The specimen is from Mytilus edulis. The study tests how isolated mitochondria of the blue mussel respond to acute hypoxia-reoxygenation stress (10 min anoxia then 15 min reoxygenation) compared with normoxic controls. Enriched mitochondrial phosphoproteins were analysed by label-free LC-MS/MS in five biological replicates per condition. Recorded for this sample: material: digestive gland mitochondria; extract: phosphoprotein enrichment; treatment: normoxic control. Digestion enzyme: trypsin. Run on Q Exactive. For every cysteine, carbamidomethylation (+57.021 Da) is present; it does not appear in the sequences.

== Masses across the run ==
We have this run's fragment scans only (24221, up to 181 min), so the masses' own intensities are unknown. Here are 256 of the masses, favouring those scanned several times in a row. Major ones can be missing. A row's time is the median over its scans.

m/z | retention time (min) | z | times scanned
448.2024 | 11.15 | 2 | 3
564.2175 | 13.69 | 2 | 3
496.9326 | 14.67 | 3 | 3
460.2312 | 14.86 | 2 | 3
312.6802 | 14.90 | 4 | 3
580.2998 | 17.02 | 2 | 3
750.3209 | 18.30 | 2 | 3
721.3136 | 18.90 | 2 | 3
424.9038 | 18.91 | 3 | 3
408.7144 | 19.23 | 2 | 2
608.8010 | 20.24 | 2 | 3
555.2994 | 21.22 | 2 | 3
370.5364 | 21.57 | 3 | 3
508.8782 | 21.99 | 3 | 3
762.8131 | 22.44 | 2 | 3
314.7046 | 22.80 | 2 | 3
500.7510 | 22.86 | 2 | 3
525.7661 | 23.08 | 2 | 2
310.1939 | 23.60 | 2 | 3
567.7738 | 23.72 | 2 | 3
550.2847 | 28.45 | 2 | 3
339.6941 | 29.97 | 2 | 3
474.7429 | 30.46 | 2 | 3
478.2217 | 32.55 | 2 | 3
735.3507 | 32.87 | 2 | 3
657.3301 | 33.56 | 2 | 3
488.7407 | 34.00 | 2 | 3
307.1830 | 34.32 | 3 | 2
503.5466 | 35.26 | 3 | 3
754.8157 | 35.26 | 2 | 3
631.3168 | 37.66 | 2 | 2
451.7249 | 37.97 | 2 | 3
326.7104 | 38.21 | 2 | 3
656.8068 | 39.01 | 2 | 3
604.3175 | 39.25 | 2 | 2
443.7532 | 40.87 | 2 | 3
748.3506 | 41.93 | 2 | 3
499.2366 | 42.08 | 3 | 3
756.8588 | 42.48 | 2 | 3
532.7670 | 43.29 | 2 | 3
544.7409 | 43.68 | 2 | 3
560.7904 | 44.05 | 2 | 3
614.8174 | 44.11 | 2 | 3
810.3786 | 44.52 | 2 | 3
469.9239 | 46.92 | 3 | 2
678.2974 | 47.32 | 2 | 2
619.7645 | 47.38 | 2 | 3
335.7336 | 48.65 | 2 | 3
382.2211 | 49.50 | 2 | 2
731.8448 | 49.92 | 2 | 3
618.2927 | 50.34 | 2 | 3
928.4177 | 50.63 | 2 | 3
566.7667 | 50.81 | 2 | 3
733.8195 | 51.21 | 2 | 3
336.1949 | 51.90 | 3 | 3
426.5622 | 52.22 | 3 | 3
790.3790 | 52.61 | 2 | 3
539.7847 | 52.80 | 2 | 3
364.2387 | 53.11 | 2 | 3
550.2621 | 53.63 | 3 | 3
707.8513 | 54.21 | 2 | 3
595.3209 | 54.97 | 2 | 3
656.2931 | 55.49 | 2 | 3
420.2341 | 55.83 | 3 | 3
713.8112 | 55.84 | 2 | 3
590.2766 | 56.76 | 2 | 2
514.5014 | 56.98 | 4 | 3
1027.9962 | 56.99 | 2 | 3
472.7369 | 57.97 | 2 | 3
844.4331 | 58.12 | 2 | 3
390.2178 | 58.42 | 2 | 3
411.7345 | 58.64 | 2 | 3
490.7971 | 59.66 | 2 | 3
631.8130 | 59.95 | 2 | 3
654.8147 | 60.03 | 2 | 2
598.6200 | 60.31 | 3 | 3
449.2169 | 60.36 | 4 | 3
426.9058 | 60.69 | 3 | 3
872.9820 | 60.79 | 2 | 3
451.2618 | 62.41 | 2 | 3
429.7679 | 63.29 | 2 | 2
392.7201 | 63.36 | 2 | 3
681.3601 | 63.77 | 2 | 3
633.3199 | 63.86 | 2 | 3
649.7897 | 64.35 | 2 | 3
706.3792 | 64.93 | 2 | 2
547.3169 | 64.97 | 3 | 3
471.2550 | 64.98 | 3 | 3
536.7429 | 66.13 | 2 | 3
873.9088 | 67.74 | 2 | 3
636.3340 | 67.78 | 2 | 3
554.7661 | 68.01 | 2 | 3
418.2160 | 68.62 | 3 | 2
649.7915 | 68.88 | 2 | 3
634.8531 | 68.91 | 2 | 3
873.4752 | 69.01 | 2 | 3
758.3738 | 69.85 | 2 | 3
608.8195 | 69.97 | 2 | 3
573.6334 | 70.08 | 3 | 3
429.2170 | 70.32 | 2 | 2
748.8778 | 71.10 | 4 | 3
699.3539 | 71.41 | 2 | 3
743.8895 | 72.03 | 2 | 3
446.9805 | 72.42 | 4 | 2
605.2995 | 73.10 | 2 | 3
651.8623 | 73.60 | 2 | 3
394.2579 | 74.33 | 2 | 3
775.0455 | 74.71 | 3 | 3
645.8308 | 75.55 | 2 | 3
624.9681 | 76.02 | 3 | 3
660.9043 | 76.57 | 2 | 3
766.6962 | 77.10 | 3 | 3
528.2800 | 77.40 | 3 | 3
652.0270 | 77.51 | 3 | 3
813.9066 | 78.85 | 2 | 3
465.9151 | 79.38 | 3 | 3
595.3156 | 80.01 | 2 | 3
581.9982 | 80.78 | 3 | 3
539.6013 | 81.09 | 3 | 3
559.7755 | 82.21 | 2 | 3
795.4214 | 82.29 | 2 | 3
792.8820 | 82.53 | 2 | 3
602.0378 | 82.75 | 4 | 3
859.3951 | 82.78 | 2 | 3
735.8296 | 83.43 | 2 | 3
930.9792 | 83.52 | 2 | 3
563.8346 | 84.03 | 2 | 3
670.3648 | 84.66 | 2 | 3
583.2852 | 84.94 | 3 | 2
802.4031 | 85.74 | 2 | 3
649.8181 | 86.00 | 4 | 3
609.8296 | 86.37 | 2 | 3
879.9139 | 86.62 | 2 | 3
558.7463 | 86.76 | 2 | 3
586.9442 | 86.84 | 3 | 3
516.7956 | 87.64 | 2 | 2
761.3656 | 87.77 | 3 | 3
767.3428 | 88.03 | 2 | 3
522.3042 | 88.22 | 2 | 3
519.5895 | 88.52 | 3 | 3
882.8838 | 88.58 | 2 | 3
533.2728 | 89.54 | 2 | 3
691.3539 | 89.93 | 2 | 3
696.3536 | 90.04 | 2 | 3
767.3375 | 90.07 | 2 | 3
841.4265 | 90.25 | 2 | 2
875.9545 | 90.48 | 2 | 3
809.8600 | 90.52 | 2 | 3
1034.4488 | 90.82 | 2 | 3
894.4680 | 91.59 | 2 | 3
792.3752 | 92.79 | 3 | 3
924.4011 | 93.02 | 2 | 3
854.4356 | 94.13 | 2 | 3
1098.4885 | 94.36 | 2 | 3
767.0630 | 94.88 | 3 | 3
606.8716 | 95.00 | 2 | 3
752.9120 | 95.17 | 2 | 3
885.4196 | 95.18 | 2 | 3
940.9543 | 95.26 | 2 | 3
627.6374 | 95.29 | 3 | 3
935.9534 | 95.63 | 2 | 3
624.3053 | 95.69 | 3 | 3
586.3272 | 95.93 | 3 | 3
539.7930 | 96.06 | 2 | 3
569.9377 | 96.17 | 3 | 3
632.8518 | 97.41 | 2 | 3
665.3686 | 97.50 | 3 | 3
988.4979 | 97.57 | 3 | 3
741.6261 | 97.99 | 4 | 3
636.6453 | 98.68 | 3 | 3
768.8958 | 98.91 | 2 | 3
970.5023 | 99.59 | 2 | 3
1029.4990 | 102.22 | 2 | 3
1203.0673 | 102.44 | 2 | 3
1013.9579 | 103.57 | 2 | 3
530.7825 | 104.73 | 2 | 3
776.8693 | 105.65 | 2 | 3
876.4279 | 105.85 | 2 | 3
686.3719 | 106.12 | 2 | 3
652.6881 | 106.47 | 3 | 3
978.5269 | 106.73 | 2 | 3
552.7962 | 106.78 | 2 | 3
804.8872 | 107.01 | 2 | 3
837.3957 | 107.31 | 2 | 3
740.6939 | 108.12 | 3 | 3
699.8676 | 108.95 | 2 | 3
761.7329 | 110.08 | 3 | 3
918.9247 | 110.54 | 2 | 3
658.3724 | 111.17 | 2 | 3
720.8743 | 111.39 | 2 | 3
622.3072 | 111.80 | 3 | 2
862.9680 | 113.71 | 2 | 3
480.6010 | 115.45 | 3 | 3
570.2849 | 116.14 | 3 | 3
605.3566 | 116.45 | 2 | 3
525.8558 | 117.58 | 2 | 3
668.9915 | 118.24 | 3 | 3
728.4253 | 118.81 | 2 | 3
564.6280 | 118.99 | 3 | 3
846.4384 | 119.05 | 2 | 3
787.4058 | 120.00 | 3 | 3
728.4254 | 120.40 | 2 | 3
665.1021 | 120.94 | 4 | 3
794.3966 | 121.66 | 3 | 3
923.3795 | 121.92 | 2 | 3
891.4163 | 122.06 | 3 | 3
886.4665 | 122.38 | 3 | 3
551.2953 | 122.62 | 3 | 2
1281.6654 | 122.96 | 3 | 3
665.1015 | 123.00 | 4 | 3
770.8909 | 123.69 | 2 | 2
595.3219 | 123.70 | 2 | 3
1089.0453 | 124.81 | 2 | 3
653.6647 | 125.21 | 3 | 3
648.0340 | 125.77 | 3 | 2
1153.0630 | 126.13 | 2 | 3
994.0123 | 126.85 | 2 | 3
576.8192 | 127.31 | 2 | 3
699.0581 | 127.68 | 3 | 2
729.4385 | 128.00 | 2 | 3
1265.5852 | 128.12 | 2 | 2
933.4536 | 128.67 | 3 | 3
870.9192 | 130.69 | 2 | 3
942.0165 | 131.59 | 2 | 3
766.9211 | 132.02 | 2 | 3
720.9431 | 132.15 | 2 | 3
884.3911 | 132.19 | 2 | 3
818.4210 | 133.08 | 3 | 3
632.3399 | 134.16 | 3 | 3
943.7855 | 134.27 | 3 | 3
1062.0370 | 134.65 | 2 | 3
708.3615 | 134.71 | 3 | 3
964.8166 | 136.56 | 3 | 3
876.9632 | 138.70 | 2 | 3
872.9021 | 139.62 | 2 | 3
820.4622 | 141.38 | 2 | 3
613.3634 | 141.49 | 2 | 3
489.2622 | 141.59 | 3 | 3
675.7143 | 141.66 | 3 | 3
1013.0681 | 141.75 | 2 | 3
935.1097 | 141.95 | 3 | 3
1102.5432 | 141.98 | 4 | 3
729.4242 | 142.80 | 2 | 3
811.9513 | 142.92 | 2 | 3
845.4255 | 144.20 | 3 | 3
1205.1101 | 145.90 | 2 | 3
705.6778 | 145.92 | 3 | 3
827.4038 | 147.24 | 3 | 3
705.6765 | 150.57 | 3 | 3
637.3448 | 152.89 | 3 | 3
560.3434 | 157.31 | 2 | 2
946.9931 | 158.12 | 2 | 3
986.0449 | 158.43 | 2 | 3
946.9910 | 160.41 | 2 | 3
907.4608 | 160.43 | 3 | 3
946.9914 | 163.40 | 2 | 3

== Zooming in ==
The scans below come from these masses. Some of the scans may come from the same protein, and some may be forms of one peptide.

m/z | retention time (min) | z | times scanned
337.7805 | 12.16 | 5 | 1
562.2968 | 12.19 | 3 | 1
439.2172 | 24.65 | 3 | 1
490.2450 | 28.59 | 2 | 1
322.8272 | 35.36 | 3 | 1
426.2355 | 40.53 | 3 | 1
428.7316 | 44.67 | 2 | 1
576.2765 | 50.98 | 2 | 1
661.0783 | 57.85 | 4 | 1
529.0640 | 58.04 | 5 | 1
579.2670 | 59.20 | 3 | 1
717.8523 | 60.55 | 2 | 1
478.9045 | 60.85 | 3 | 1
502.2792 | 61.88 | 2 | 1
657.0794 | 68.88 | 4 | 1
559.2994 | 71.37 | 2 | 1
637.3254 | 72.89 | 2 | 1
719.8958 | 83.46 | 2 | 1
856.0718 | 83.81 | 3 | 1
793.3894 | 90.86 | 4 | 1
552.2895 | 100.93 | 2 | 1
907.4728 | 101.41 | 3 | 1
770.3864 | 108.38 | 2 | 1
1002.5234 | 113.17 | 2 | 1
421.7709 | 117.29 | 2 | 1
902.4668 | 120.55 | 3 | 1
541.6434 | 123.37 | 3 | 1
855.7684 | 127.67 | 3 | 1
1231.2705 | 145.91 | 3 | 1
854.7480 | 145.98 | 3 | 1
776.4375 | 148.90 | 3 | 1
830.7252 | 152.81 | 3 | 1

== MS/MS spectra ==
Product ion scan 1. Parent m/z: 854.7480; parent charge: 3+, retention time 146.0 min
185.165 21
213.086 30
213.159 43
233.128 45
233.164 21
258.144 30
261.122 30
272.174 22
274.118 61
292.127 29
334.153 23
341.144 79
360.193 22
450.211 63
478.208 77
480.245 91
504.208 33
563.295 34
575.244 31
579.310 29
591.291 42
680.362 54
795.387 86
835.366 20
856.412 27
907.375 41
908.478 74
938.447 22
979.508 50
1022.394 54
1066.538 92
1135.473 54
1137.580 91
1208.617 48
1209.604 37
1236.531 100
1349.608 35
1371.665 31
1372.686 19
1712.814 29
Peak assignments: 213.086 [PD internal], 233.128 [PY-CO internal], 258.144 [y2-H2O], 261.122 [PY internal], 274.118 [b3-H2O], 292.127 [b3], 334.153 [FW internal], 341.144 [PDQ internal], 450.211 [a4], 478.208 [b4], 480.245 [y4], 504.208 [YPDQ internal], 563.295 [a5], 575.244 [PDQYA internal], 579.310 [y5], 591.291 [b5], 680.362 [y6], 795.387 [y7], 856.412 [y16 2+], 908.478 [y8], 979.508 [y9], 1066.538 [y10], 1137.580 [y11], 1208.617 [y12], 1371.665 [y13]
Best match: GSFWIPYPDQYAASALDTVGFEK (99%)
Protein: HSD17B12 (MEDL_24823, A0A8S3RWR4)

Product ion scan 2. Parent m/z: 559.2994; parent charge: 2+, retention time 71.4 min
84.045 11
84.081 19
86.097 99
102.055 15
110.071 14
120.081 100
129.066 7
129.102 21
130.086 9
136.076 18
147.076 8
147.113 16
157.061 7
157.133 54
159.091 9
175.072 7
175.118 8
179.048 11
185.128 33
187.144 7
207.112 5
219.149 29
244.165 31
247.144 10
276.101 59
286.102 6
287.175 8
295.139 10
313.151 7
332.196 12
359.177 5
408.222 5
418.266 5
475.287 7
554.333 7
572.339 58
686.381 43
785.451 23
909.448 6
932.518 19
Peak assignments: 84.045 [imm E-H2O], 84.081 [imm K-NH3], 86.097 [imm L/I], 102.055 [imm E], 129.102 [y1-H2O], 130.086 [y1-NH3], 147.076 [a2], 147.113 [y1], 157.061 [b2-H2O], 175.072 [b2], 244.165 [y2], 286.102 [b3-H2O], 359.177 [MNI internal]
Best match: SSEMNILVPK (60%)
Protein: CAP1_2 (MEDL_35363, A0A8S3SJS5), if the peptide is right

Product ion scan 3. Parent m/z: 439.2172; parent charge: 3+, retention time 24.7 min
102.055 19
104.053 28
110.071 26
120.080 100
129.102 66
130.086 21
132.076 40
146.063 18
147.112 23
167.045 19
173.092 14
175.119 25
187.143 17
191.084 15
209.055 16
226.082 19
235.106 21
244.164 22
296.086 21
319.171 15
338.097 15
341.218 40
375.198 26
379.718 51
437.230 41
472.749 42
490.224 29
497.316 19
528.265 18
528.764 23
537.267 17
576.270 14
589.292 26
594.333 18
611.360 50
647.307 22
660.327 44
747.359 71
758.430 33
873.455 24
Peak assignments: 102.055 [imm E], 120.080 [imm F], 129.102 [y1-H2O], 130.086 [y1-NH3], 147.112 [y1], 226.082 [b2-NH3], 244.164 [y2], 341.218 [y3], 379.718 [y6 2+], 437.230 [y7 2+], 472.749 [y8 2+], 497.316 [y4], 528.265 [y9-H2O 2+], 528.764 [y9-H2O 2+ M+1], 537.267 [y9 2+], 594.333 [y5-NH3], 611.360 [y5], 758.430 [y6], 873.455 [y7]
Best match: NQEADFNRPPK (99%)
Protein: Winged helix-turn-helix domain-containing protein (MEDL_20272, A0A8S3RBI2)
Likely co-fragmented peptide: MSAVDAER/2 at m/z 439.71, with 175.119 [y1], 375.198 [y3], 490.224 [y4], 589.292 [y5], 660.327 [y6], 747.359 [y7]

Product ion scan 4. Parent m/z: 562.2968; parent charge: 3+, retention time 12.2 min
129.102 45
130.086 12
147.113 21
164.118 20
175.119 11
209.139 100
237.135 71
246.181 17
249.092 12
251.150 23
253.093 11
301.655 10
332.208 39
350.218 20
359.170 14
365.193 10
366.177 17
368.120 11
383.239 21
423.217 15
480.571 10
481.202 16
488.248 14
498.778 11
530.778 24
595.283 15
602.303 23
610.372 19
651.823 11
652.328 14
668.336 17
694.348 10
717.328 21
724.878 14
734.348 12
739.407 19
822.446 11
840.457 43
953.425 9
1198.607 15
Peak assignments: 129.102 [y1-H2O], 130.086 [y1-NH3], 147.113 [y1], 209.139 [a2], 237.135 [b2], 246.181 [y2], 251.150 [LH internal], 253.093 [HD internal], 301.655 [b5 2+], 332.208 [b3-H2O], 350.218 [b3], 359.170 [b6 2+], 365.193 [VQH internal], 366.177 [LHD internal], 368.120 [HDD internal], 383.239 [y3], 423.217 [b7 2+], 481.202 [LHDD internal], 602.303 [b5], 610.372 [y5], 651.823 [b11 2+], 652.328 [b11 2+ M+1], 668.336 [y11 2+], 717.328 [b6], 724.878 [y12 2+], 739.407 [y6], 822.446 [y7-H2O], 840.457 [y7], 1198.607 [y10]
Best match: HVLHDDKTEVQHVK (99%)
Protein: Winged helix-turn-helix domain-containing protein (MEDL_20272, A0A8S3RBI2)

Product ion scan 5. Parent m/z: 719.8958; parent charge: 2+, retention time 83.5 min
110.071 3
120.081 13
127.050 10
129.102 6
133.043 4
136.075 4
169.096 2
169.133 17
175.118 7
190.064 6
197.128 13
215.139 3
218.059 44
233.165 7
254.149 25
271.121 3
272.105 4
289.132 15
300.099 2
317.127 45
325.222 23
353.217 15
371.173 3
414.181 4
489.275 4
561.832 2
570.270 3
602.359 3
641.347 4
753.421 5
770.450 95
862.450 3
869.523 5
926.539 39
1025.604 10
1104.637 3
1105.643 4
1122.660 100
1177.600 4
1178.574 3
Peak assignments: 133.043 [a1], 169.096 [PA internal], 169.133 [VP-CO internal], 175.118 [y1], 190.064 [a2], 197.128 [VP internal], 215.139 [LT internal], 218.059 [b2], 254.149 [GVP internal], 289.132 [a3], 317.127 [b3], 353.217 [GVPV internal], 414.181 [b4], 489.275 [y4], 561.832 [y11 2+], 570.270 [b6], 602.359 [y5], 753.421 [y7-NH3], 770.450 [y7], 869.523 [y8], 926.539 [y9], 1025.604 [y10], 1105.643 [y11-NH3], 1122.660 [y11]
Best match: CGVPVGVPALTVNR (99%)
Protein: ACAA2 (MEDL_11755, A0A8S3QVF9)

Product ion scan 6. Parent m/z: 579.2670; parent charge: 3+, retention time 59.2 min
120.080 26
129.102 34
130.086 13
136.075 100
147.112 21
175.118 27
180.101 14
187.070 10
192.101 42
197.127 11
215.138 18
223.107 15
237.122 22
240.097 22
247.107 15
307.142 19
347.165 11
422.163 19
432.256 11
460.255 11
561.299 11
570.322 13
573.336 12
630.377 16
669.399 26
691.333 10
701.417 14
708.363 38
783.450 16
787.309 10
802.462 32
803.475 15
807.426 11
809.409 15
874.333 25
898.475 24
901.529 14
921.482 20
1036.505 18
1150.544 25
Peak assignments: 120.080 [imm F], 136.075 [imm Y], 175.118 [y1], 237.122 [a2], 247.107 [b2-H2O], 432.256 [y3], 561.299 [y4], 691.333 [y5-NH3], 708.363 [y5], 807.426 [y6], 921.482 [y7], 1036.505 [y8], 1150.544 [y9]
Best match: YTASYNDNVFEKER (99%)
Protein: peptidylprolyl isomerase (MEDL_23279, A0A8S3RIT4)

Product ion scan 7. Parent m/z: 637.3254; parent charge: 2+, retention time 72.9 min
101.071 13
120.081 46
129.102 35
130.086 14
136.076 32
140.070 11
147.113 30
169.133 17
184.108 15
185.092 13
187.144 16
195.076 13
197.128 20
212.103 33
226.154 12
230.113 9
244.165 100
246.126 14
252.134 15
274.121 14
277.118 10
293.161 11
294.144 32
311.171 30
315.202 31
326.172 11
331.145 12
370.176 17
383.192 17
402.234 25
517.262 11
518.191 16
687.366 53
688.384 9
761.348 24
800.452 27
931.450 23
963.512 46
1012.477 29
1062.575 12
Peak assignments: 101.071 [a1], 129.102 [y1-H2O], 130.086 [y1-NH3], 147.113 [y1], 212.103 [b2-H2O], 226.154 [y2-H2O], 230.113 [b2], 244.165 [y2], 315.202 [a3], 326.172 [b3-NH3], 331.145 [GIC internal], 383.192 [b4-NH3], 518.191 [CLED internal], 761.348 [y6], 931.450 [y8], 1012.477 [b9-H2O]
Best match: QTIGICLEDPK (75%)

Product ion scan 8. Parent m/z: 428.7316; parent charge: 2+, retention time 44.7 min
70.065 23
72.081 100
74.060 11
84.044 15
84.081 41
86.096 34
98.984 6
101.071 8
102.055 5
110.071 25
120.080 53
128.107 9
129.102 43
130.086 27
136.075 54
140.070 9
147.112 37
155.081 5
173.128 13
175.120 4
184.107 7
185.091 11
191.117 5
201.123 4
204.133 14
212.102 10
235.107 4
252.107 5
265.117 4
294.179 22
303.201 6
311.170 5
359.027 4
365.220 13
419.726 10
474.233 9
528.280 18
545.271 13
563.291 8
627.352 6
Peak assignments: 72.081 [imm V], 74.060 [imm T], 84.044 [imm Q-NH3], 84.081 [imm K-NH3], 101.071 [a1], 120.080 [imm F], 129.102 [y1-H2O], 130.086 [y1-NH3], 136.075 [imm Y], 147.112 [y1], 173.128 [TV-CO internal], 201.123 [TV internal], 212.102 [b2-H2O], 235.107 [YA internal], 294.179 [y2], 311.170 [b3-H2O], 365.220 [y3], 419.726 [p-H2O 2+], 474.233 [b4-H2O], 528.280 [y4], 545.271 [b5-H2O], 563.291 [b5], 627.352 [y5]
Best match: QTVYAFK (99%)
Protein: CAP1_2 (MEDL_35363, A0A8S3SJS5)

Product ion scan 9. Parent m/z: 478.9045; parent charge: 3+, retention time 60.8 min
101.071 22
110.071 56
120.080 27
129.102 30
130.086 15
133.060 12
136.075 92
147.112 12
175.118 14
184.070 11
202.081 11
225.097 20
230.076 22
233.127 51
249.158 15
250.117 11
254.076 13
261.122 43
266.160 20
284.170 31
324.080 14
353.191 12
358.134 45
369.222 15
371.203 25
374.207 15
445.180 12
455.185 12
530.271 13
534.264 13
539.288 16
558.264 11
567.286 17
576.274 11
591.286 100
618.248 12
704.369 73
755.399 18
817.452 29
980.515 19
Peak assignments: 101.071 [imm Q], 110.071 [imm H], 129.102 [y1-H2O], 130.086 [y1-NH3], 136.075 [imm Y], 147.112 [y1], 202.081 [a2], 225.097 [SH internal], 230.076 [b2], 233.127 [PY-CO internal], 261.122 [PY internal], 266.160 [y2-H2O], 284.170 [y2], 353.191 [y3-H2O], 358.134 [b3], 371.203 [y3], 374.207 [PYI internal], 445.180 [GYSH internal], 455.185 [b4], 534.264 [y4], 539.288 [y9 2+], 591.286 [y5], 618.248 [b5], 704.369 [y6], 817.452 [y7], 980.515 [y8]
Best match: NDQPYILGYSHK (99%)
Protein: C1q domain-containing protein (MEDL_44965, A0A8S3TFF3)

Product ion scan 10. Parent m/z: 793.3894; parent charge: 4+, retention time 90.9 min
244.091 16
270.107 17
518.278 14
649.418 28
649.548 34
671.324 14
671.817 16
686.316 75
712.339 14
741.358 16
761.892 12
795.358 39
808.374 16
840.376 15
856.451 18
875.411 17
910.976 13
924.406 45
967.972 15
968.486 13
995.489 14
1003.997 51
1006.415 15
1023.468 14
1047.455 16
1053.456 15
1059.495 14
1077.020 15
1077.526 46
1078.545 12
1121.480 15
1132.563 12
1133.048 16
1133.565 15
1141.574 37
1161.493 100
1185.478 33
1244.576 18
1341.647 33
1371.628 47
Peak assignments: none made
Best match: none found

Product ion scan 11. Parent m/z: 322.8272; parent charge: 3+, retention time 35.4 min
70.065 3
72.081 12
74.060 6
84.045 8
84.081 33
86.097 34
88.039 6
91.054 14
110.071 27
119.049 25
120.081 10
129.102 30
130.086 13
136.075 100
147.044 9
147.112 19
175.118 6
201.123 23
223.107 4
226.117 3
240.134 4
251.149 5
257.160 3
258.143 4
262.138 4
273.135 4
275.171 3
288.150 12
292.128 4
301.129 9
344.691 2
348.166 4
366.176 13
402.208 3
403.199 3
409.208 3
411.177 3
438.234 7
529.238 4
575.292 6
Peak assignments: 74.060 [y1 2+], 84.045 [imm Q-NH3], 84.081 [imm K-NH3], 86.097 [imm L/I], 88.039 [imm D], 110.071 [imm H], 129.102 [y1-H2O], 130.086 [y1-NH3], 136.075 [imm Y], 147.112 [y1], 251.149 [LH internal], 257.160 [y2-H2O], 258.143 [y2-NH3], 273.135 [HY-CO internal], 275.171 [y2], 288.150 [y4 2+], 292.128 [YQ internal], 301.129 [HY internal], 344.691 [y5 2+], 366.176 [DLH internal], 402.208 [y6 2+], 438.234 [y3], 529.238 [b4], 575.292 [y4]
Best match: YDLHYQK (99%)
Protein: ACP6 (MEDL_33245, A0A8S3SM56)

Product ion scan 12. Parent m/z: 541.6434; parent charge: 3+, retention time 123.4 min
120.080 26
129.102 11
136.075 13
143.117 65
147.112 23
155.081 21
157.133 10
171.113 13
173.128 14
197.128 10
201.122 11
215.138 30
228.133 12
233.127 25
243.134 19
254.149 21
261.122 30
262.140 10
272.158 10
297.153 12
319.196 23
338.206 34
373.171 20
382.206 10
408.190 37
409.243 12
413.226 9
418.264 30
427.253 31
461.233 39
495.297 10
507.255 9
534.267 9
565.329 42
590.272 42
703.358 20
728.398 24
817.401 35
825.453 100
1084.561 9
Peak assignments: 120.080 [imm F], 129.102 [y1-H2O], 136.075 [imm Y], 143.117 [a2], 147.112 [y1], 171.113 [b2], 197.128 [IT-H2O internal], 201.122 [y4-NH3 2+], 215.138 [IT internal], 228.133 [VQ internal], 233.127 [PY-CO internal], 254.149 [b3-H2O], 261.122 [PY internal], 272.158 [b3], 319.196 [y3], 408.190 [PYF internal], 413.226 [y7 2+], 418.264 [y4], 507.255 [PYFV internal], 565.329 [y5], 728.398 [y6], 825.453 [y7]
Best match: GITVQSVLPYFVATK (99%)
Protein: HSD17B12 (MEDL_24823, A0A8S3RWR4)
Likely co-fragmented peptide: ELLALPGINLEAQDK/3 at m/z 541.97, with 243.134 [b2], 262.140 [y2], 427.253 [b4], 461.233 [y4], 590.272 [y5], 703.358 [y6], 817.401 [y7], 1084.561 [y10]

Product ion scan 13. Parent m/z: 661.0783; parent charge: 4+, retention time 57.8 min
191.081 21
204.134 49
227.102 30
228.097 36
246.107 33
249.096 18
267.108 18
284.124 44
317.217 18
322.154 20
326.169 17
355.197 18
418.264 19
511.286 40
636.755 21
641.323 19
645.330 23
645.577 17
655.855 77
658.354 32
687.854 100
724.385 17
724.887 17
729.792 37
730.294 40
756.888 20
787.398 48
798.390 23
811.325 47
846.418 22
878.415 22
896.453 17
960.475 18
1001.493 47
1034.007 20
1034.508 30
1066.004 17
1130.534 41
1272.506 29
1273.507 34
Peak assignments: 204.134 [y2], 284.124 [GPE internal], 317.217 [y3], 326.169 [PEV internal], 418.264 [y4], 511.286 [b5], 641.323 [b6-NH3], 655.855 [y12-CH4SO 2+], 658.354 [b6], 687.854 [y12 2+], 787.398 [b7], 846.418 [y15-CH4SO 2+], 878.415 [y15 2+], 1001.493 [b9], 1034.007 [y18-CH4SO 2+], 1034.508 [y18-CH4SO 2+ M+1], 1066.004 [y18 2+], 1130.534 [b10]
Best match: KGPEVFEVDEHPRPQTTM(+15.99)ETLGK (99%)
Protein: ACAA2 (MEDL_11755, A0A8S3QVF9)

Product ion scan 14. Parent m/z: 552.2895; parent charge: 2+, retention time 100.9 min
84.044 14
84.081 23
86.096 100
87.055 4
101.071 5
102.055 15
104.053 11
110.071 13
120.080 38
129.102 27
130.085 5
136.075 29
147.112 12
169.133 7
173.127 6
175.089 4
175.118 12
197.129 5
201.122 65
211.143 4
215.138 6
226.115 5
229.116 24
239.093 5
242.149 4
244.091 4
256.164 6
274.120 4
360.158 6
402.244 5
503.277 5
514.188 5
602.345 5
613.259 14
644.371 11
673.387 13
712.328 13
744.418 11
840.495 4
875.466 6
Peak assignments: 84.044 [imm E-H2O], 84.081 [imm K-NH3], 86.096 [imm L/I], 87.055 [imm N], 102.055 [imm E], 104.053 [imm M], 129.102 [y1-H2O], 130.085 [y1-NH3], 147.112 [y1], 201.122 [a2], 229.116 [b2], 242.149 [AAV internal], 244.091 [EN internal], 274.120 [MAA internal], 360.158 [b3], 503.277 [y4], 602.345 [y5], 673.387 [y6], 712.328 [b7-H2O], 744.418 [y7], 875.466 [y8]
Best match: DIMAAVENIK (99%)
Protein: Peroxiredoxin-like 2A (MEDL_51587, A0A8S3U1M0)

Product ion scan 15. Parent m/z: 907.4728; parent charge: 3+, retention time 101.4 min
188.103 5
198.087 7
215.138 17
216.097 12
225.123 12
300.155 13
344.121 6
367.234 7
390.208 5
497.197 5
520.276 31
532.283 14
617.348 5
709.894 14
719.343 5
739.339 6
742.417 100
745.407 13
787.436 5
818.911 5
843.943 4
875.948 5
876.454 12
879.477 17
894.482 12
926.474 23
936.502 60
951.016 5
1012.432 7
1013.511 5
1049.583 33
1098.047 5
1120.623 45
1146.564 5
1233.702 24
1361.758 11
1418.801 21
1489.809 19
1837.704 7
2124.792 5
Peak assignments: 188.103 [TN-CO internal], 198.087 [TN-H2O internal], 215.138 [a2], 216.097 [TN internal], 225.123 [b2-H2O], 300.155 [b3], 344.121 [NND internal], 390.208 [y4], 532.283 [y6], 617.348 [y13 2+], 709.894 [y16 2+], 742.417 [y8], 745.407 [y17 2+], 875.948 [y19 2+], 879.477 [y9], 894.482 [y20-CH4SO 2+], 926.474 [y20 2+], 936.502 [y10], 1049.583 [y11], 1120.623 [y12], 1233.702 [y13], 1361.758 [y15], 1489.809 [y17]
Best match: ELGLNNDITNM(+15.99)AGGAIALGHPLAASGAR (90%)
Protein: ACAA2 (MEDL_11755, A0A8S3QVF9)

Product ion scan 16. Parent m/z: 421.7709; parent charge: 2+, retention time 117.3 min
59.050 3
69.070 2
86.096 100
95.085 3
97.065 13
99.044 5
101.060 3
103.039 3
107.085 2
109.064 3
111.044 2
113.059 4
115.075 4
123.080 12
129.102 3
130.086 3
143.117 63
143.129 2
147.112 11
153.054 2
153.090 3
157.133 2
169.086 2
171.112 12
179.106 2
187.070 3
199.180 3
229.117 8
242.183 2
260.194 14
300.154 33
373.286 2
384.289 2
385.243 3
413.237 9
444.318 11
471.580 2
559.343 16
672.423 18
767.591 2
Peak assignments: 86.096 [imm L/I], 129.102 [y1-H2O], 130.086 [y1-NH3], 143.117 [a2], 147.112 [y1], 171.112 [b2], 187.070 [DA internal], 229.117 [ID internal], 242.183 [y2-H2O], 260.194 [y2], 300.154 [IDA internal], 373.286 [y3], 413.237 [LIDA internal], 444.318 [y4], 559.343 [y5], 672.423 [y6]
Best match: GLIDALLK (99%)
Protein: SLC25A17 (MEDL_62127, A0A8S3V272)

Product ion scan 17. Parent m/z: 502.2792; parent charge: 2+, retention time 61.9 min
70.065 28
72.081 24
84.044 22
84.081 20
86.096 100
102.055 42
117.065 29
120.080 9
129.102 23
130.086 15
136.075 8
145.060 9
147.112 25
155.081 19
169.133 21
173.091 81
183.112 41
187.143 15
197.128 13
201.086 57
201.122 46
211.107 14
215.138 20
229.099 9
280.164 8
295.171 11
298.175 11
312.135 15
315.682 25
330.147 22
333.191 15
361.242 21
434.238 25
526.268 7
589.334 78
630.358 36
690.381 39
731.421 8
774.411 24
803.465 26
Peak assignments: 70.065 [imm P], 84.044 [imm E-H2O], 84.081 [imm K-NH3], 86.096 [imm L/I], 102.055 [imm E], 129.102 [y1-H2O], 130.086 [y1-NH3], 147.112 [y1], 173.091 [a2], 187.143 [IT-CO internal], 197.128 [IT-H2O internal], 201.086 [b2], 215.138 [IT internal], 229.099 [PM internal], 295.171 [y5 2+], 312.135 [TPM-H2O internal], 330.147 [TPM internal], 361.242 [y3], 589.334 [y5], 690.381 [y6], 803.465 [y7]
Best match: AEITPMTLK (99%)
Protein: ACAA2 (MEDL_11755, A0A8S3QVF9)

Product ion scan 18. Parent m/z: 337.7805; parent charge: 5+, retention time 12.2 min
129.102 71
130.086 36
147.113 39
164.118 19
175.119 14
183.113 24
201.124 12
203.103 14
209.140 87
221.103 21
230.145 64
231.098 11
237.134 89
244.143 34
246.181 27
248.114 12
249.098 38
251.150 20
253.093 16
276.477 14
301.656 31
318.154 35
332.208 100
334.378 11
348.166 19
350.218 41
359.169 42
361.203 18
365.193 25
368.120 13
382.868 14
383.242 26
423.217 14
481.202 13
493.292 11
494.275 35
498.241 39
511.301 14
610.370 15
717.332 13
The same neutral mass as scan 4, in a different charge state and at about the same time. Recurring here: scan 4's b5 2+, b6, b6 2+, b7 2+, y1, y2, y3 and y5.
Peak assignments: 129.102 [y1-H2O], 130.086 [y1-NH3], 147.113 [y1], 203.103 [TE-CO internal], 209.140 [a2], 231.098 [TE internal], 237.134 [b2], 244.143 [b4 2+], 246.181 [y2], 251.150 [LH internal], 253.093 [HD internal], 301.656 [b5 2+], 332.208 [b3-H2O], 334.378 [p-NH3 5+], 350.218 [b3], 359.169 [b6 2+], 361.203 [y6-H2O 2+], 365.193 [VQH internal], 368.120 [HDD internal], 383.242 [y3], 423.217 [b7 2+], 481.202 [LHDD internal], 493.292 [y4-H2O], 494.275 [y4-NH3], 511.301 [y4], 610.370 [y5], 717.332 [b6]
Best match: HVLHDDKTEVQHVK (99%)
Protein: Winged helix-turn-helix domain-containing protein (MEDL_20272, A0A8S3RBI2)

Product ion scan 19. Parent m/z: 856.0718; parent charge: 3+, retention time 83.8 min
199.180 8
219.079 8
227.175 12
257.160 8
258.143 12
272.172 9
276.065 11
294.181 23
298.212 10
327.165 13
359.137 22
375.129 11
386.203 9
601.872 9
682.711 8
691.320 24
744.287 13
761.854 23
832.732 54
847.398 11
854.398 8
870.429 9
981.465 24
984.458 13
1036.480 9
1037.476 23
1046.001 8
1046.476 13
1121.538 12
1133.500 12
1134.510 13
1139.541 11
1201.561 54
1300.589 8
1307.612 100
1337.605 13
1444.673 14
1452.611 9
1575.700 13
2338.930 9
Peak assignments: none made
Best match: no peptide assigned

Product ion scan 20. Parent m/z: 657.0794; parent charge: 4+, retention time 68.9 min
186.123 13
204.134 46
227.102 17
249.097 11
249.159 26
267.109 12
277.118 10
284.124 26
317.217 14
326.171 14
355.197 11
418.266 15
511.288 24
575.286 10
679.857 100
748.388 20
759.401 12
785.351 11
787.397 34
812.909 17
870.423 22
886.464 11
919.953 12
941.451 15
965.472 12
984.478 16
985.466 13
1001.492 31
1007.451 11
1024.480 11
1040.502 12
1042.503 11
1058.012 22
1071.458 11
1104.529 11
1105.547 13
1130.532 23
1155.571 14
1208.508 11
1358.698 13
Against scan 13, the neutral mass is about 16.00 Da lighter. Shared peaks include that scan's b5, b7, b9, b10, y2, y3 and y4. Moved by the same mass, divided by the ion's charge: scan 13's y12 2+ to 679.857, y15 2+ to 870.423, y18 2+ to 1058.012.
Peak assignments: 186.123 [b2], 204.134 [y2], 227.102 [PE internal], 249.097 [EH-H2O internal], 267.109 [EH internal], 277.118 [FE internal], 284.124 [GPE internal], 317.217 [y3], 326.171 [PEV internal], 418.266 [y4], 511.288 [b5], 679.857 [y12 2+], 748.388 [y13 2+], 759.401 [a7], 787.397 [b7], 812.909 [y14 2+], 870.423 [y15 2+], 886.464 [b8], 919.953 [y16 2+], 965.472 [b17-H2O 2+], 984.478 [y17 2+], 1001.492 [b9], 1058.012 [y18 2+], 1104.529 [b19 2+], 1105.547 [y10], 1130.532 [b10], 1358.698 [y12]
Best match: KGPEVFEVDEHPRPQTTMETLGK (99%)
Protein: ACAA2 (MEDL_11755, A0A8S3QVF9)

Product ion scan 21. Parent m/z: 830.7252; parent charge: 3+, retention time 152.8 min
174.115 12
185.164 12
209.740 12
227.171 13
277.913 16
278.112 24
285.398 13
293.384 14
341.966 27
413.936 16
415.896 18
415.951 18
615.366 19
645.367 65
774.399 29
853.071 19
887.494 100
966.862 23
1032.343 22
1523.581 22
Peak assignments: 278.112 [b2], 645.367 [y6], 774.399 [y7], 887.494 [y8]
Best match: YNITCFDAEFDQVLESIVGNR (60%)
Protein: Winged helix-turn-helix domain-containing protein (MEDL_20272, A0A8S3RBI2), if the peptide is right

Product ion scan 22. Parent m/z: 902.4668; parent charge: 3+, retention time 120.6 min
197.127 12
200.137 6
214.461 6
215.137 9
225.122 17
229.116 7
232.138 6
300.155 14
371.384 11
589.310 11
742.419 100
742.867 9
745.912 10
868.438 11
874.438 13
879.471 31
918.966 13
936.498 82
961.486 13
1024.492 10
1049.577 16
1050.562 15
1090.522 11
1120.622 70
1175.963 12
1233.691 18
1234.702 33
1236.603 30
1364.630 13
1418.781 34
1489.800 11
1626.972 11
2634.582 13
Compared with scan 15, the neutral mass is about 15.02 Da lighter. Recurring here: that scan's b3, y8, y9, y10, y11, y12, y13 and y17. Shifted by that mass, divided by the ion's charge: scan 15's y19 2+ to 868.438, y20 2+ to 918.966.
Peak assignments: 215.137 [a2], 225.122 [b2-H2O], 229.116 [DI internal], 300.155 [b3], 742.419 [y8], 868.438 [y19 2+], 879.471 [y9], 918.966 [y20 2+], 936.498 [y10], 1024.492 [y22-NH3 2+], 1049.577 [y11], 1120.622 [y12], 1233.691 [y13], 1418.781 [y16], 1489.800 [y17]
Best match: ELGLNNDITN(+0.98)MAGGAIALGHPLAASGAR (65%) or ELGLNNDITNMAGGAIALGHPLAASGAR at M+1 (25%)
Protein: ACAA2 (MEDL_11755, A0A8S3QVF9)

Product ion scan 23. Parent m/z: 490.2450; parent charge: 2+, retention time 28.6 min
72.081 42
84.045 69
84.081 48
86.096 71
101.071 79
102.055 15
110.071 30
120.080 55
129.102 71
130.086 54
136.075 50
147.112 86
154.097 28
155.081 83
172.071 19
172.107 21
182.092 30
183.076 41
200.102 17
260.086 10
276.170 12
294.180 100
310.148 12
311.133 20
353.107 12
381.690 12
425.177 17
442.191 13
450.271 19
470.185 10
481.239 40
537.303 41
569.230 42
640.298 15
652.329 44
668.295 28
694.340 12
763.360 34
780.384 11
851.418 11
Peak assignments: 72.081 [imm V], 84.045 [imm Q-NH3], 84.081 [imm K-NH3], 101.071 [a1], 120.080 [imm F], 129.102 [y1-H2O], 130.086 [y1-NH3], 147.112 [y1], 172.107 [a2], 182.092 [b2-H2O], 183.076 [b2-NH3], 200.102 [b2], 260.086 [DSG internal], 276.170 [y2-H2O], 294.180 [y2], 310.148 [b3-H2O], 311.133 [b3-NH3], 381.690 [y7-H2O 2+], 425.177 [b4-H2O], 450.271 [y4], 481.239 [p-H2O 2+], 537.303 [y5], 569.230 [b6-H2O], 652.329 [y6], 668.295 [b7-H2O], 763.360 [y7-NH3], 780.384 [y7], 851.418 [y8]
Best match: QAQDSGVFK (99%)
Protein: ACAA2 (MEDL_11755, A0A8S3QVF9)

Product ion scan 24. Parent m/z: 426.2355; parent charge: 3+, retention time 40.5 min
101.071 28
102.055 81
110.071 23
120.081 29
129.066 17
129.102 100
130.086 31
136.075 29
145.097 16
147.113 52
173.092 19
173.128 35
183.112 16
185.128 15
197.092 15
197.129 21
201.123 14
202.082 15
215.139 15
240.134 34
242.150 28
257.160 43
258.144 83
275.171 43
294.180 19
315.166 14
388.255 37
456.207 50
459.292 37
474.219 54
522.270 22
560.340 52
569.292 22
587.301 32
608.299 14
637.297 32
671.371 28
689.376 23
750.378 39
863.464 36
Peak assignments: 129.102 [y1-H2O], 130.086 [y1-NH3], 147.113 [y1], 197.092 [b2-NH3], 522.270 [y4], 637.297 [y5], 750.378 [y6], 863.464 [y7]
Best match: VNSIILDSCKK (99%)
Protein: CAP1_2 (MEDL_35363, A0A8S3SJS5)
Likely co-fragmented peptide: KEDTLETAIQK/3 at m/z 425.90, with 258.144 [b2], 275.171 [y2], 388.255 [y3], 459.292 [y4], 474.219 [b4], 560.340 [y5], 587.301 [b5]

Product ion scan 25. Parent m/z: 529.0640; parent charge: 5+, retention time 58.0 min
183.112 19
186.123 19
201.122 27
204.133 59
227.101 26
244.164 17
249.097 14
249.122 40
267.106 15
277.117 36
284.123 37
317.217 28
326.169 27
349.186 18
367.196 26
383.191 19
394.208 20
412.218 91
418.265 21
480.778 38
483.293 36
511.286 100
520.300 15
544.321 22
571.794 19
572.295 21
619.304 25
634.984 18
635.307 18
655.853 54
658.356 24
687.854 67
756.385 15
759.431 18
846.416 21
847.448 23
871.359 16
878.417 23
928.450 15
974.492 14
Same neutral mass as scan 13, at another charge and at about the same time. The peaks in common include that scan's b5, b6, y2, y3, y4, y12 2+ and y15 2+.
Peak assignments: 186.123 [b2], 201.122 [y4-NH3 2+], 204.133 [y2], 227.101 [PE internal], 249.097 [EH-H2O internal], 249.122 [FE-CO internal], 267.106 [EH internal], 277.117 [FE internal], 284.123 [GPE internal], 317.217 [y3], 326.169 [PEV internal], 383.191 [GPEV internal], 412.218 [b4], 418.265 [y4], 483.293 [a5], 511.286 [b5], 655.853 [y12-CH4SO 2+], 658.356 [b6], 687.854 [y12 2+], 756.385 [y13 2+], 846.416 [y15-CH4SO 2+], 878.417 [y15 2+]
Best match: KGPEVFEVDEHPRPQTTM(+15.99)ETLGK (99%)
Protein: ACAA2 (MEDL_11755, A0A8S3QVF9)

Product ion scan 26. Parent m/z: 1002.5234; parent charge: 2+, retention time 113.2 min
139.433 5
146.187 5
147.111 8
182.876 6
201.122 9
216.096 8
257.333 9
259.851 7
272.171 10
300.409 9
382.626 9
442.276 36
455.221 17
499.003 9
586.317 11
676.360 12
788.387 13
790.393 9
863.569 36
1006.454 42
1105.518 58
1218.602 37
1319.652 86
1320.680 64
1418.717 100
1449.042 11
Peak assignments: 201.122 [b2], 216.096 [NT internal], 272.171 [y2], 442.276 [y4], 455.221 [b5-H2O], 586.317 [b6], 1006.454 [y9], 1105.518 [y10], 1218.602 [y11], 1319.652 [y12], 1418.717 [y13]
Best match: SLNTGIVTLVNYGDDVAPR (90%)
Protein: ADAM10 (MEDL_12930, A0A8S3QYU6)

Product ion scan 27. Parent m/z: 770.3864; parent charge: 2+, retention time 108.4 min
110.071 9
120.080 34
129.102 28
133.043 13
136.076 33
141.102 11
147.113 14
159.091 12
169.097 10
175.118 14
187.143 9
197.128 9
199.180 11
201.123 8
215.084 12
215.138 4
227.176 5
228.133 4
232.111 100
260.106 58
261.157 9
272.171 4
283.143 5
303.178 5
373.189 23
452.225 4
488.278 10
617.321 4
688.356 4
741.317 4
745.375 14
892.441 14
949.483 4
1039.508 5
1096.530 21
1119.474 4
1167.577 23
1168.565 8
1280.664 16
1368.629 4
Peak assignments: 120.080 [imm F], 129.102 [y1-H2O], 133.043 [a1], 147.113 [y1], 228.133 [NL internal], 232.111 [a2], 260.106 [b2], 261.157 [y2], 373.189 [b3], 488.278 [y4], 617.321 [y5], 688.356 [y6], 745.375 [y7], 892.441 [y8], 1039.508 [y9], 1096.530 [y10], 1167.577 [y11], 1280.664 [y12]
Best match: CVLAGFFGAENLNK (99%)
Protein: ACP6 (MEDL_33245, A0A8S3SM56)

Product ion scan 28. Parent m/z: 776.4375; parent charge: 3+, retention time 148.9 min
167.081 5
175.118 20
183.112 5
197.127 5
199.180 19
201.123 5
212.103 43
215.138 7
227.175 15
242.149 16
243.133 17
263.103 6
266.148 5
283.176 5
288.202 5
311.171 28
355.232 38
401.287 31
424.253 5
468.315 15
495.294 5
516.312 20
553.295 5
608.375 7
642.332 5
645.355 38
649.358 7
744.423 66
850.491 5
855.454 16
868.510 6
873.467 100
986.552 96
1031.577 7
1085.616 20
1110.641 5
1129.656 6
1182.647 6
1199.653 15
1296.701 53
Peak assignments: 175.118 [y1], 199.180 [a2], 212.103 [PN internal], 215.138 [LE-CO internal], 227.175 [b2], 242.149 [LQ internal], 243.133 [LE internal], 288.202 [y2], 311.171 [PNV internal], 355.232 [b3], 401.287 [y3], 424.253 [PNVL internal], 468.315 [b4], 516.312 [y4], 553.295 [PNVLE internal], 645.355 [y5], 744.423 [y6], 850.491 [b8-H2O], 855.454 [y7-H2O], 868.510 [b8], 873.467 [y7], 986.552 [y8], 1031.577 [b9], 1085.616 [y9], 1199.653 [y10], 1296.701 [y11]
Best match: LLQILESAYPNVLEVEDLIR (99%)
Protein: Winged helix-turn-helix domain-containing protein (MEDL_20272, A0A8S3RBI2)

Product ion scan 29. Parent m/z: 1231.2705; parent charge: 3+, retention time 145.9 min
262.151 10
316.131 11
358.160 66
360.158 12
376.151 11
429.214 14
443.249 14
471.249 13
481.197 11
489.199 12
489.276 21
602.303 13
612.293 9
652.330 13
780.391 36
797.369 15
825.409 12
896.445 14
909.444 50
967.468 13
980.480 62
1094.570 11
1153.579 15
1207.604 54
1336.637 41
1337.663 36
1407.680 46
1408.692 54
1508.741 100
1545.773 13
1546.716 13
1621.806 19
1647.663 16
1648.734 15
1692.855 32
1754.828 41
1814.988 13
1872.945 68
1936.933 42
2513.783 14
Peak assignments: 262.151 [y2], 316.131 [PM(+15.99)A internal], 358.160 [b3], 360.158 [DLM internal], 429.214 [LPM(+15.99)A internal], 443.249 [a4], 471.249 [b4], 489.199 [EDLM internal], 489.276 [y4], 652.330 [y5], 780.391 [y6], 909.444 [y7], 980.480 [y8], 1207.604 [y10], 1336.637 [y11], 1407.680 [y12], 1408.692 [y12 M+1], 1508.741 [y13], 1621.806 [y14], 1692.855 [y15], 1754.828 [b16], 1872.945 [y17-CH4SO], 1936.933 [y17]
Best match: LEDLMWAALTDSHTGLPM(+15.99)AITAENLAEQYNISR at M+1 (75%) or LEDLM(+15.99)WAALTDSHTGLPMAITAENLAEQYNISR at M+1 (10%)
Protein: ACAA2 (MEDL_11755, A0A8S3QVF9)

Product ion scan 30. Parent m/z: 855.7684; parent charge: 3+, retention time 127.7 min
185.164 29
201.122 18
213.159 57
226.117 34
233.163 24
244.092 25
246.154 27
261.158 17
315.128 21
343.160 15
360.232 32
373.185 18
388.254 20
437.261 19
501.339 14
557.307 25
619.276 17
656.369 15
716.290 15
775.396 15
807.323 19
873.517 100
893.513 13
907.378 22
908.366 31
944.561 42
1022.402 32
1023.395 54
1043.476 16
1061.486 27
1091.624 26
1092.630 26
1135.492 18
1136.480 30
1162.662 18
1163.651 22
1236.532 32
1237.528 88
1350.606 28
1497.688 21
Peak assignments: 201.122 [a2], 315.128 [NEA internal], 343.160 [VNE internal], 373.185 [PQF internal], 388.254 [y4], 437.261 [y8 2+], 501.339 [y5], 557.307 [PQFLA internal], 619.276 [b5], 716.290 [b6-H2O], 873.517 [y8], 944.561 [y9], 1043.476 [b9-H2O], 1061.486 [b9], 1091.624 [y10], 1092.630 [y10 M+1], 1162.662 [y11]
Best match: EVKDM(+15.99)DIVDVNEAFAPQFLAVAK (90%)
Protein: ACAA2 (MEDL_11755, A0A8S3QVF9)

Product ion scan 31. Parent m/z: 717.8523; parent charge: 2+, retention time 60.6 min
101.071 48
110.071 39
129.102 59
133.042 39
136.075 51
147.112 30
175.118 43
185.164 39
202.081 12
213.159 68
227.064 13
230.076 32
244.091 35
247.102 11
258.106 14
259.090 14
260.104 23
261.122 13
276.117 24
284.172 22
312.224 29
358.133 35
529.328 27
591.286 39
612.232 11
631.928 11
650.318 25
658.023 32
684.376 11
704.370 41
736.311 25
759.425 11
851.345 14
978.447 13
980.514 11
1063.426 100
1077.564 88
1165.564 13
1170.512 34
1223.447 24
Same neutral mass as scan 9, at another charge and at about the same time. Shared peaks include scan 9's b2, b3, y1, y2, y5, y6 and y8.
Peak assignments: 101.071 [imm Q], 110.071 [imm H], 129.102 [y1-H2O], 136.075 [imm Y], 147.112 [y1], 202.081 [a2], 230.076 [b2], 284.172 [y2], 358.133 [b3], 591.286 [y5], 704.370 [y6], 980.514 [y8], 1077.564 [y9]
Best match: NDQPYILGYSHK (99%)
Protein: C1q domain-containing protein (MEDL_44965, A0A8S3TFF3)

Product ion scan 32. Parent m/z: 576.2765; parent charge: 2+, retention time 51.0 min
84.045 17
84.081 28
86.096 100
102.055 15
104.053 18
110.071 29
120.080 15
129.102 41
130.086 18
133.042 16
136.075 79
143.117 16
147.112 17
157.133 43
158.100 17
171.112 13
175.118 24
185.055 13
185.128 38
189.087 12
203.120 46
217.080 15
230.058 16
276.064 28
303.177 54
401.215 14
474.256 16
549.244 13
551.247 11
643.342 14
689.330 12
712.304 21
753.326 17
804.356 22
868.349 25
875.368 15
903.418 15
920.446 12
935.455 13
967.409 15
Peak assignments: 84.045 [imm E-H2O], 84.081 [imm K-NH3], 86.096 [imm L/I], 102.055 [imm E], 104.053 [imm M], 129.102 [y1-H2O], 130.086 [y1-NH3], 147.112 [y1], 157.133 [a2], 185.128 [b2], 551.247 [y4], 689.330 [y6-CH4SO], 753.326 [y6], 804.356 [y7-CH4SO], 868.349 [y7], 903.418 [y8-CH4SO]
Best match: LAVDAMM(+15.99)EQK (98%)
Protein: Winged helix-turn-helix domain-containing protein (MEDL_20272, A0A8S3RBI2)

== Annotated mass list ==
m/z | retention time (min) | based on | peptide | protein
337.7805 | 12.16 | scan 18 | HVLHDDKTEVQHVK | Winged helix-turn-helix domain-containing protein (A0A8S3RBI2)
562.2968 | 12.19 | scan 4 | HVLHDDKTEVQHVK | Winged helix-turn-helix domain-containing protein (A0A8S3RBI2)
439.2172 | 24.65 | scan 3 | NQEADFNRPPK | Winged helix-turn-helix domain-containing protein (A0A8S3RBI2)
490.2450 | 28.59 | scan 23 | QAQDSGVFK | ACAA2 (A0A8S3QVF9)
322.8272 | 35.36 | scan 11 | YDLHYQK | ACP6 (A0A8S3SM56)
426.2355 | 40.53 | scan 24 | VNSIILDSCKK | CAP1_2 (A0A8S3SJS5)
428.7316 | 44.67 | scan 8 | QTVYAFK | CAP1_2 (A0A8S3SJS5)
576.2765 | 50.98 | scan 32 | LAVDAMM(+15.99)EQK | Winged helix-turn-helix domain-containing protein (A0A8S3RBI2)
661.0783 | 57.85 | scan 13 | KGPEVFEVDEHPRPQTTM(+15.99)ETLGK | ACAA2 (A0A8S3QVF9)
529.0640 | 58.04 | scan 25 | KGPEVFEVDEHPRPQTTM(+15.99)ETLGK | ACAA2 (A0A8S3QVF9)
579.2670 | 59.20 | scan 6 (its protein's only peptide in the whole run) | YTASYNDNVFEKER | peptidylprolyl isomerase (A0A8S3RIT4) (rests on one peptide)
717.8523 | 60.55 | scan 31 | NDQPYILGYSHK | C1q domain-containing protein (A0A8S3TFF3)
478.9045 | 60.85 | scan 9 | NDQPYILGYSHK | C1q domain-containing protein (A0A8S3TFF3)
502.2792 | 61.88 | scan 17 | AEITPMTLK | ACAA2 (A0A8S3QVF9)
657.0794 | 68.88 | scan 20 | KGPEVFEVDEHPRPQTTMETLGK | ACAA2 (A0A8S3QVF9)
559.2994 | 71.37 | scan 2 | SSEMNILVPK (uncertain) | CAP1_2 (A0A8S3SJS5), if the peptide is right
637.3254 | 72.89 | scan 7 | QTIGICLEDPK (uncertain) | -
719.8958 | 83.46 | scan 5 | CGVPVGVPALTVNR | ACAA2 (A0A8S3QVF9)
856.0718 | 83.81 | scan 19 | unassigned | -
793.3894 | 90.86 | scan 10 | unassigned | -
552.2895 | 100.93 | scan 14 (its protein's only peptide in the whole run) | DIMAAVENIK | Peroxiredoxin-like 2A (A0A8S3U1M0) (rests on one peptide)
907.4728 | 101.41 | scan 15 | ELGLNNDITNM(+15.99)AGGAIALGHPLAASGAR | ACAA2 (A0A8S3QVF9)
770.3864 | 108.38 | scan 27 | CVLAGFFGAENLNK | ACP6 (A0A8S3SM56)
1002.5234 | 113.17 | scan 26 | SLNTGIVTLVNYGDDVAPR | ADAM10 (A0A8S3QYU6)
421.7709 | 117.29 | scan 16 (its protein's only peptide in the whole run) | GLIDALLK | SLC25A17 (A0A8S3V272) (rests on one peptide)
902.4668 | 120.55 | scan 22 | ELGLNNDITN(+0.98)MAGGAIALGHPLAASGAR (uncertain) | ACAA2 (A0A8S3QVF9)
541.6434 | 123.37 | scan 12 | GITVQSVLPYFVATK | HSD17B12 (A0A8S3RWR4)
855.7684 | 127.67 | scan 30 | EVKDM(+15.99)DIVDVNEAFAPQFLAVAK | ACAA2 (A0A8S3QVF9)
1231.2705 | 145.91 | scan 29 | LEDLMWAALTDSHTGLPM(+15.99)AITAENLAEQYNISR at M+1 (site uncertain) | ACAA2 (A0A8S3QVF9)
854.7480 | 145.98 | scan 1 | GSFWIPYPDQYAASALDTVGFEK | HSD17B12 (A0A8S3RWR4)
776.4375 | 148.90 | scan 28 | LLQILESAYPNVLEVEDLIR | Winged helix-turn-helix domain-containing protein (A0A8S3RBI2)
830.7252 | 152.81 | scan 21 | YNITCFDAEFDQVLESIVGNR (uncertain) | Winged helix-turn-helix domain-containing protein (A0A8S3RBI2), if the peptide is right

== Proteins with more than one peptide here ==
- Scans 1 and 12: 2 peptides of HSD17B12 (MEDL_24823, A0A8S3RWR4). These scans cover residues 202-216 and 223-245 of its 293 residues.
- Scans 3, 4, 18, 28 and 32: 4 peptides of Winged helix-turn-helix domain-containing protein (MEDL_20272, A0A8S3RBI2). These scans cover residues 236-255, 289-302, 326-335 and 492-502 of its 635 residues. Scan 21 may belong here too.
- Scans 5, 13, 15, 17, 20, 22, 23, 25, 29 and 30: 7 peptides of ACAA2 (MEDL_11755, A0A8S3QVF9). These scans cover residues 94-107, 161-193, 209-226, 229-251 and 327-377 of its 413 residues.
- Scans 8 and 24: 2 peptides of CAP1_2 (MEDL_35363, A0A8S3SJS5). These scans cover residues 1042-1048 and 1060-1070 of its 1167 residues. Scan 2 may belong here too.
- Scans 11 and 27: 2 peptides of ACP6 (MEDL_33245, A0A8S3SM56). These scans cover residues 110-116 and 178-191 of its 459 residues.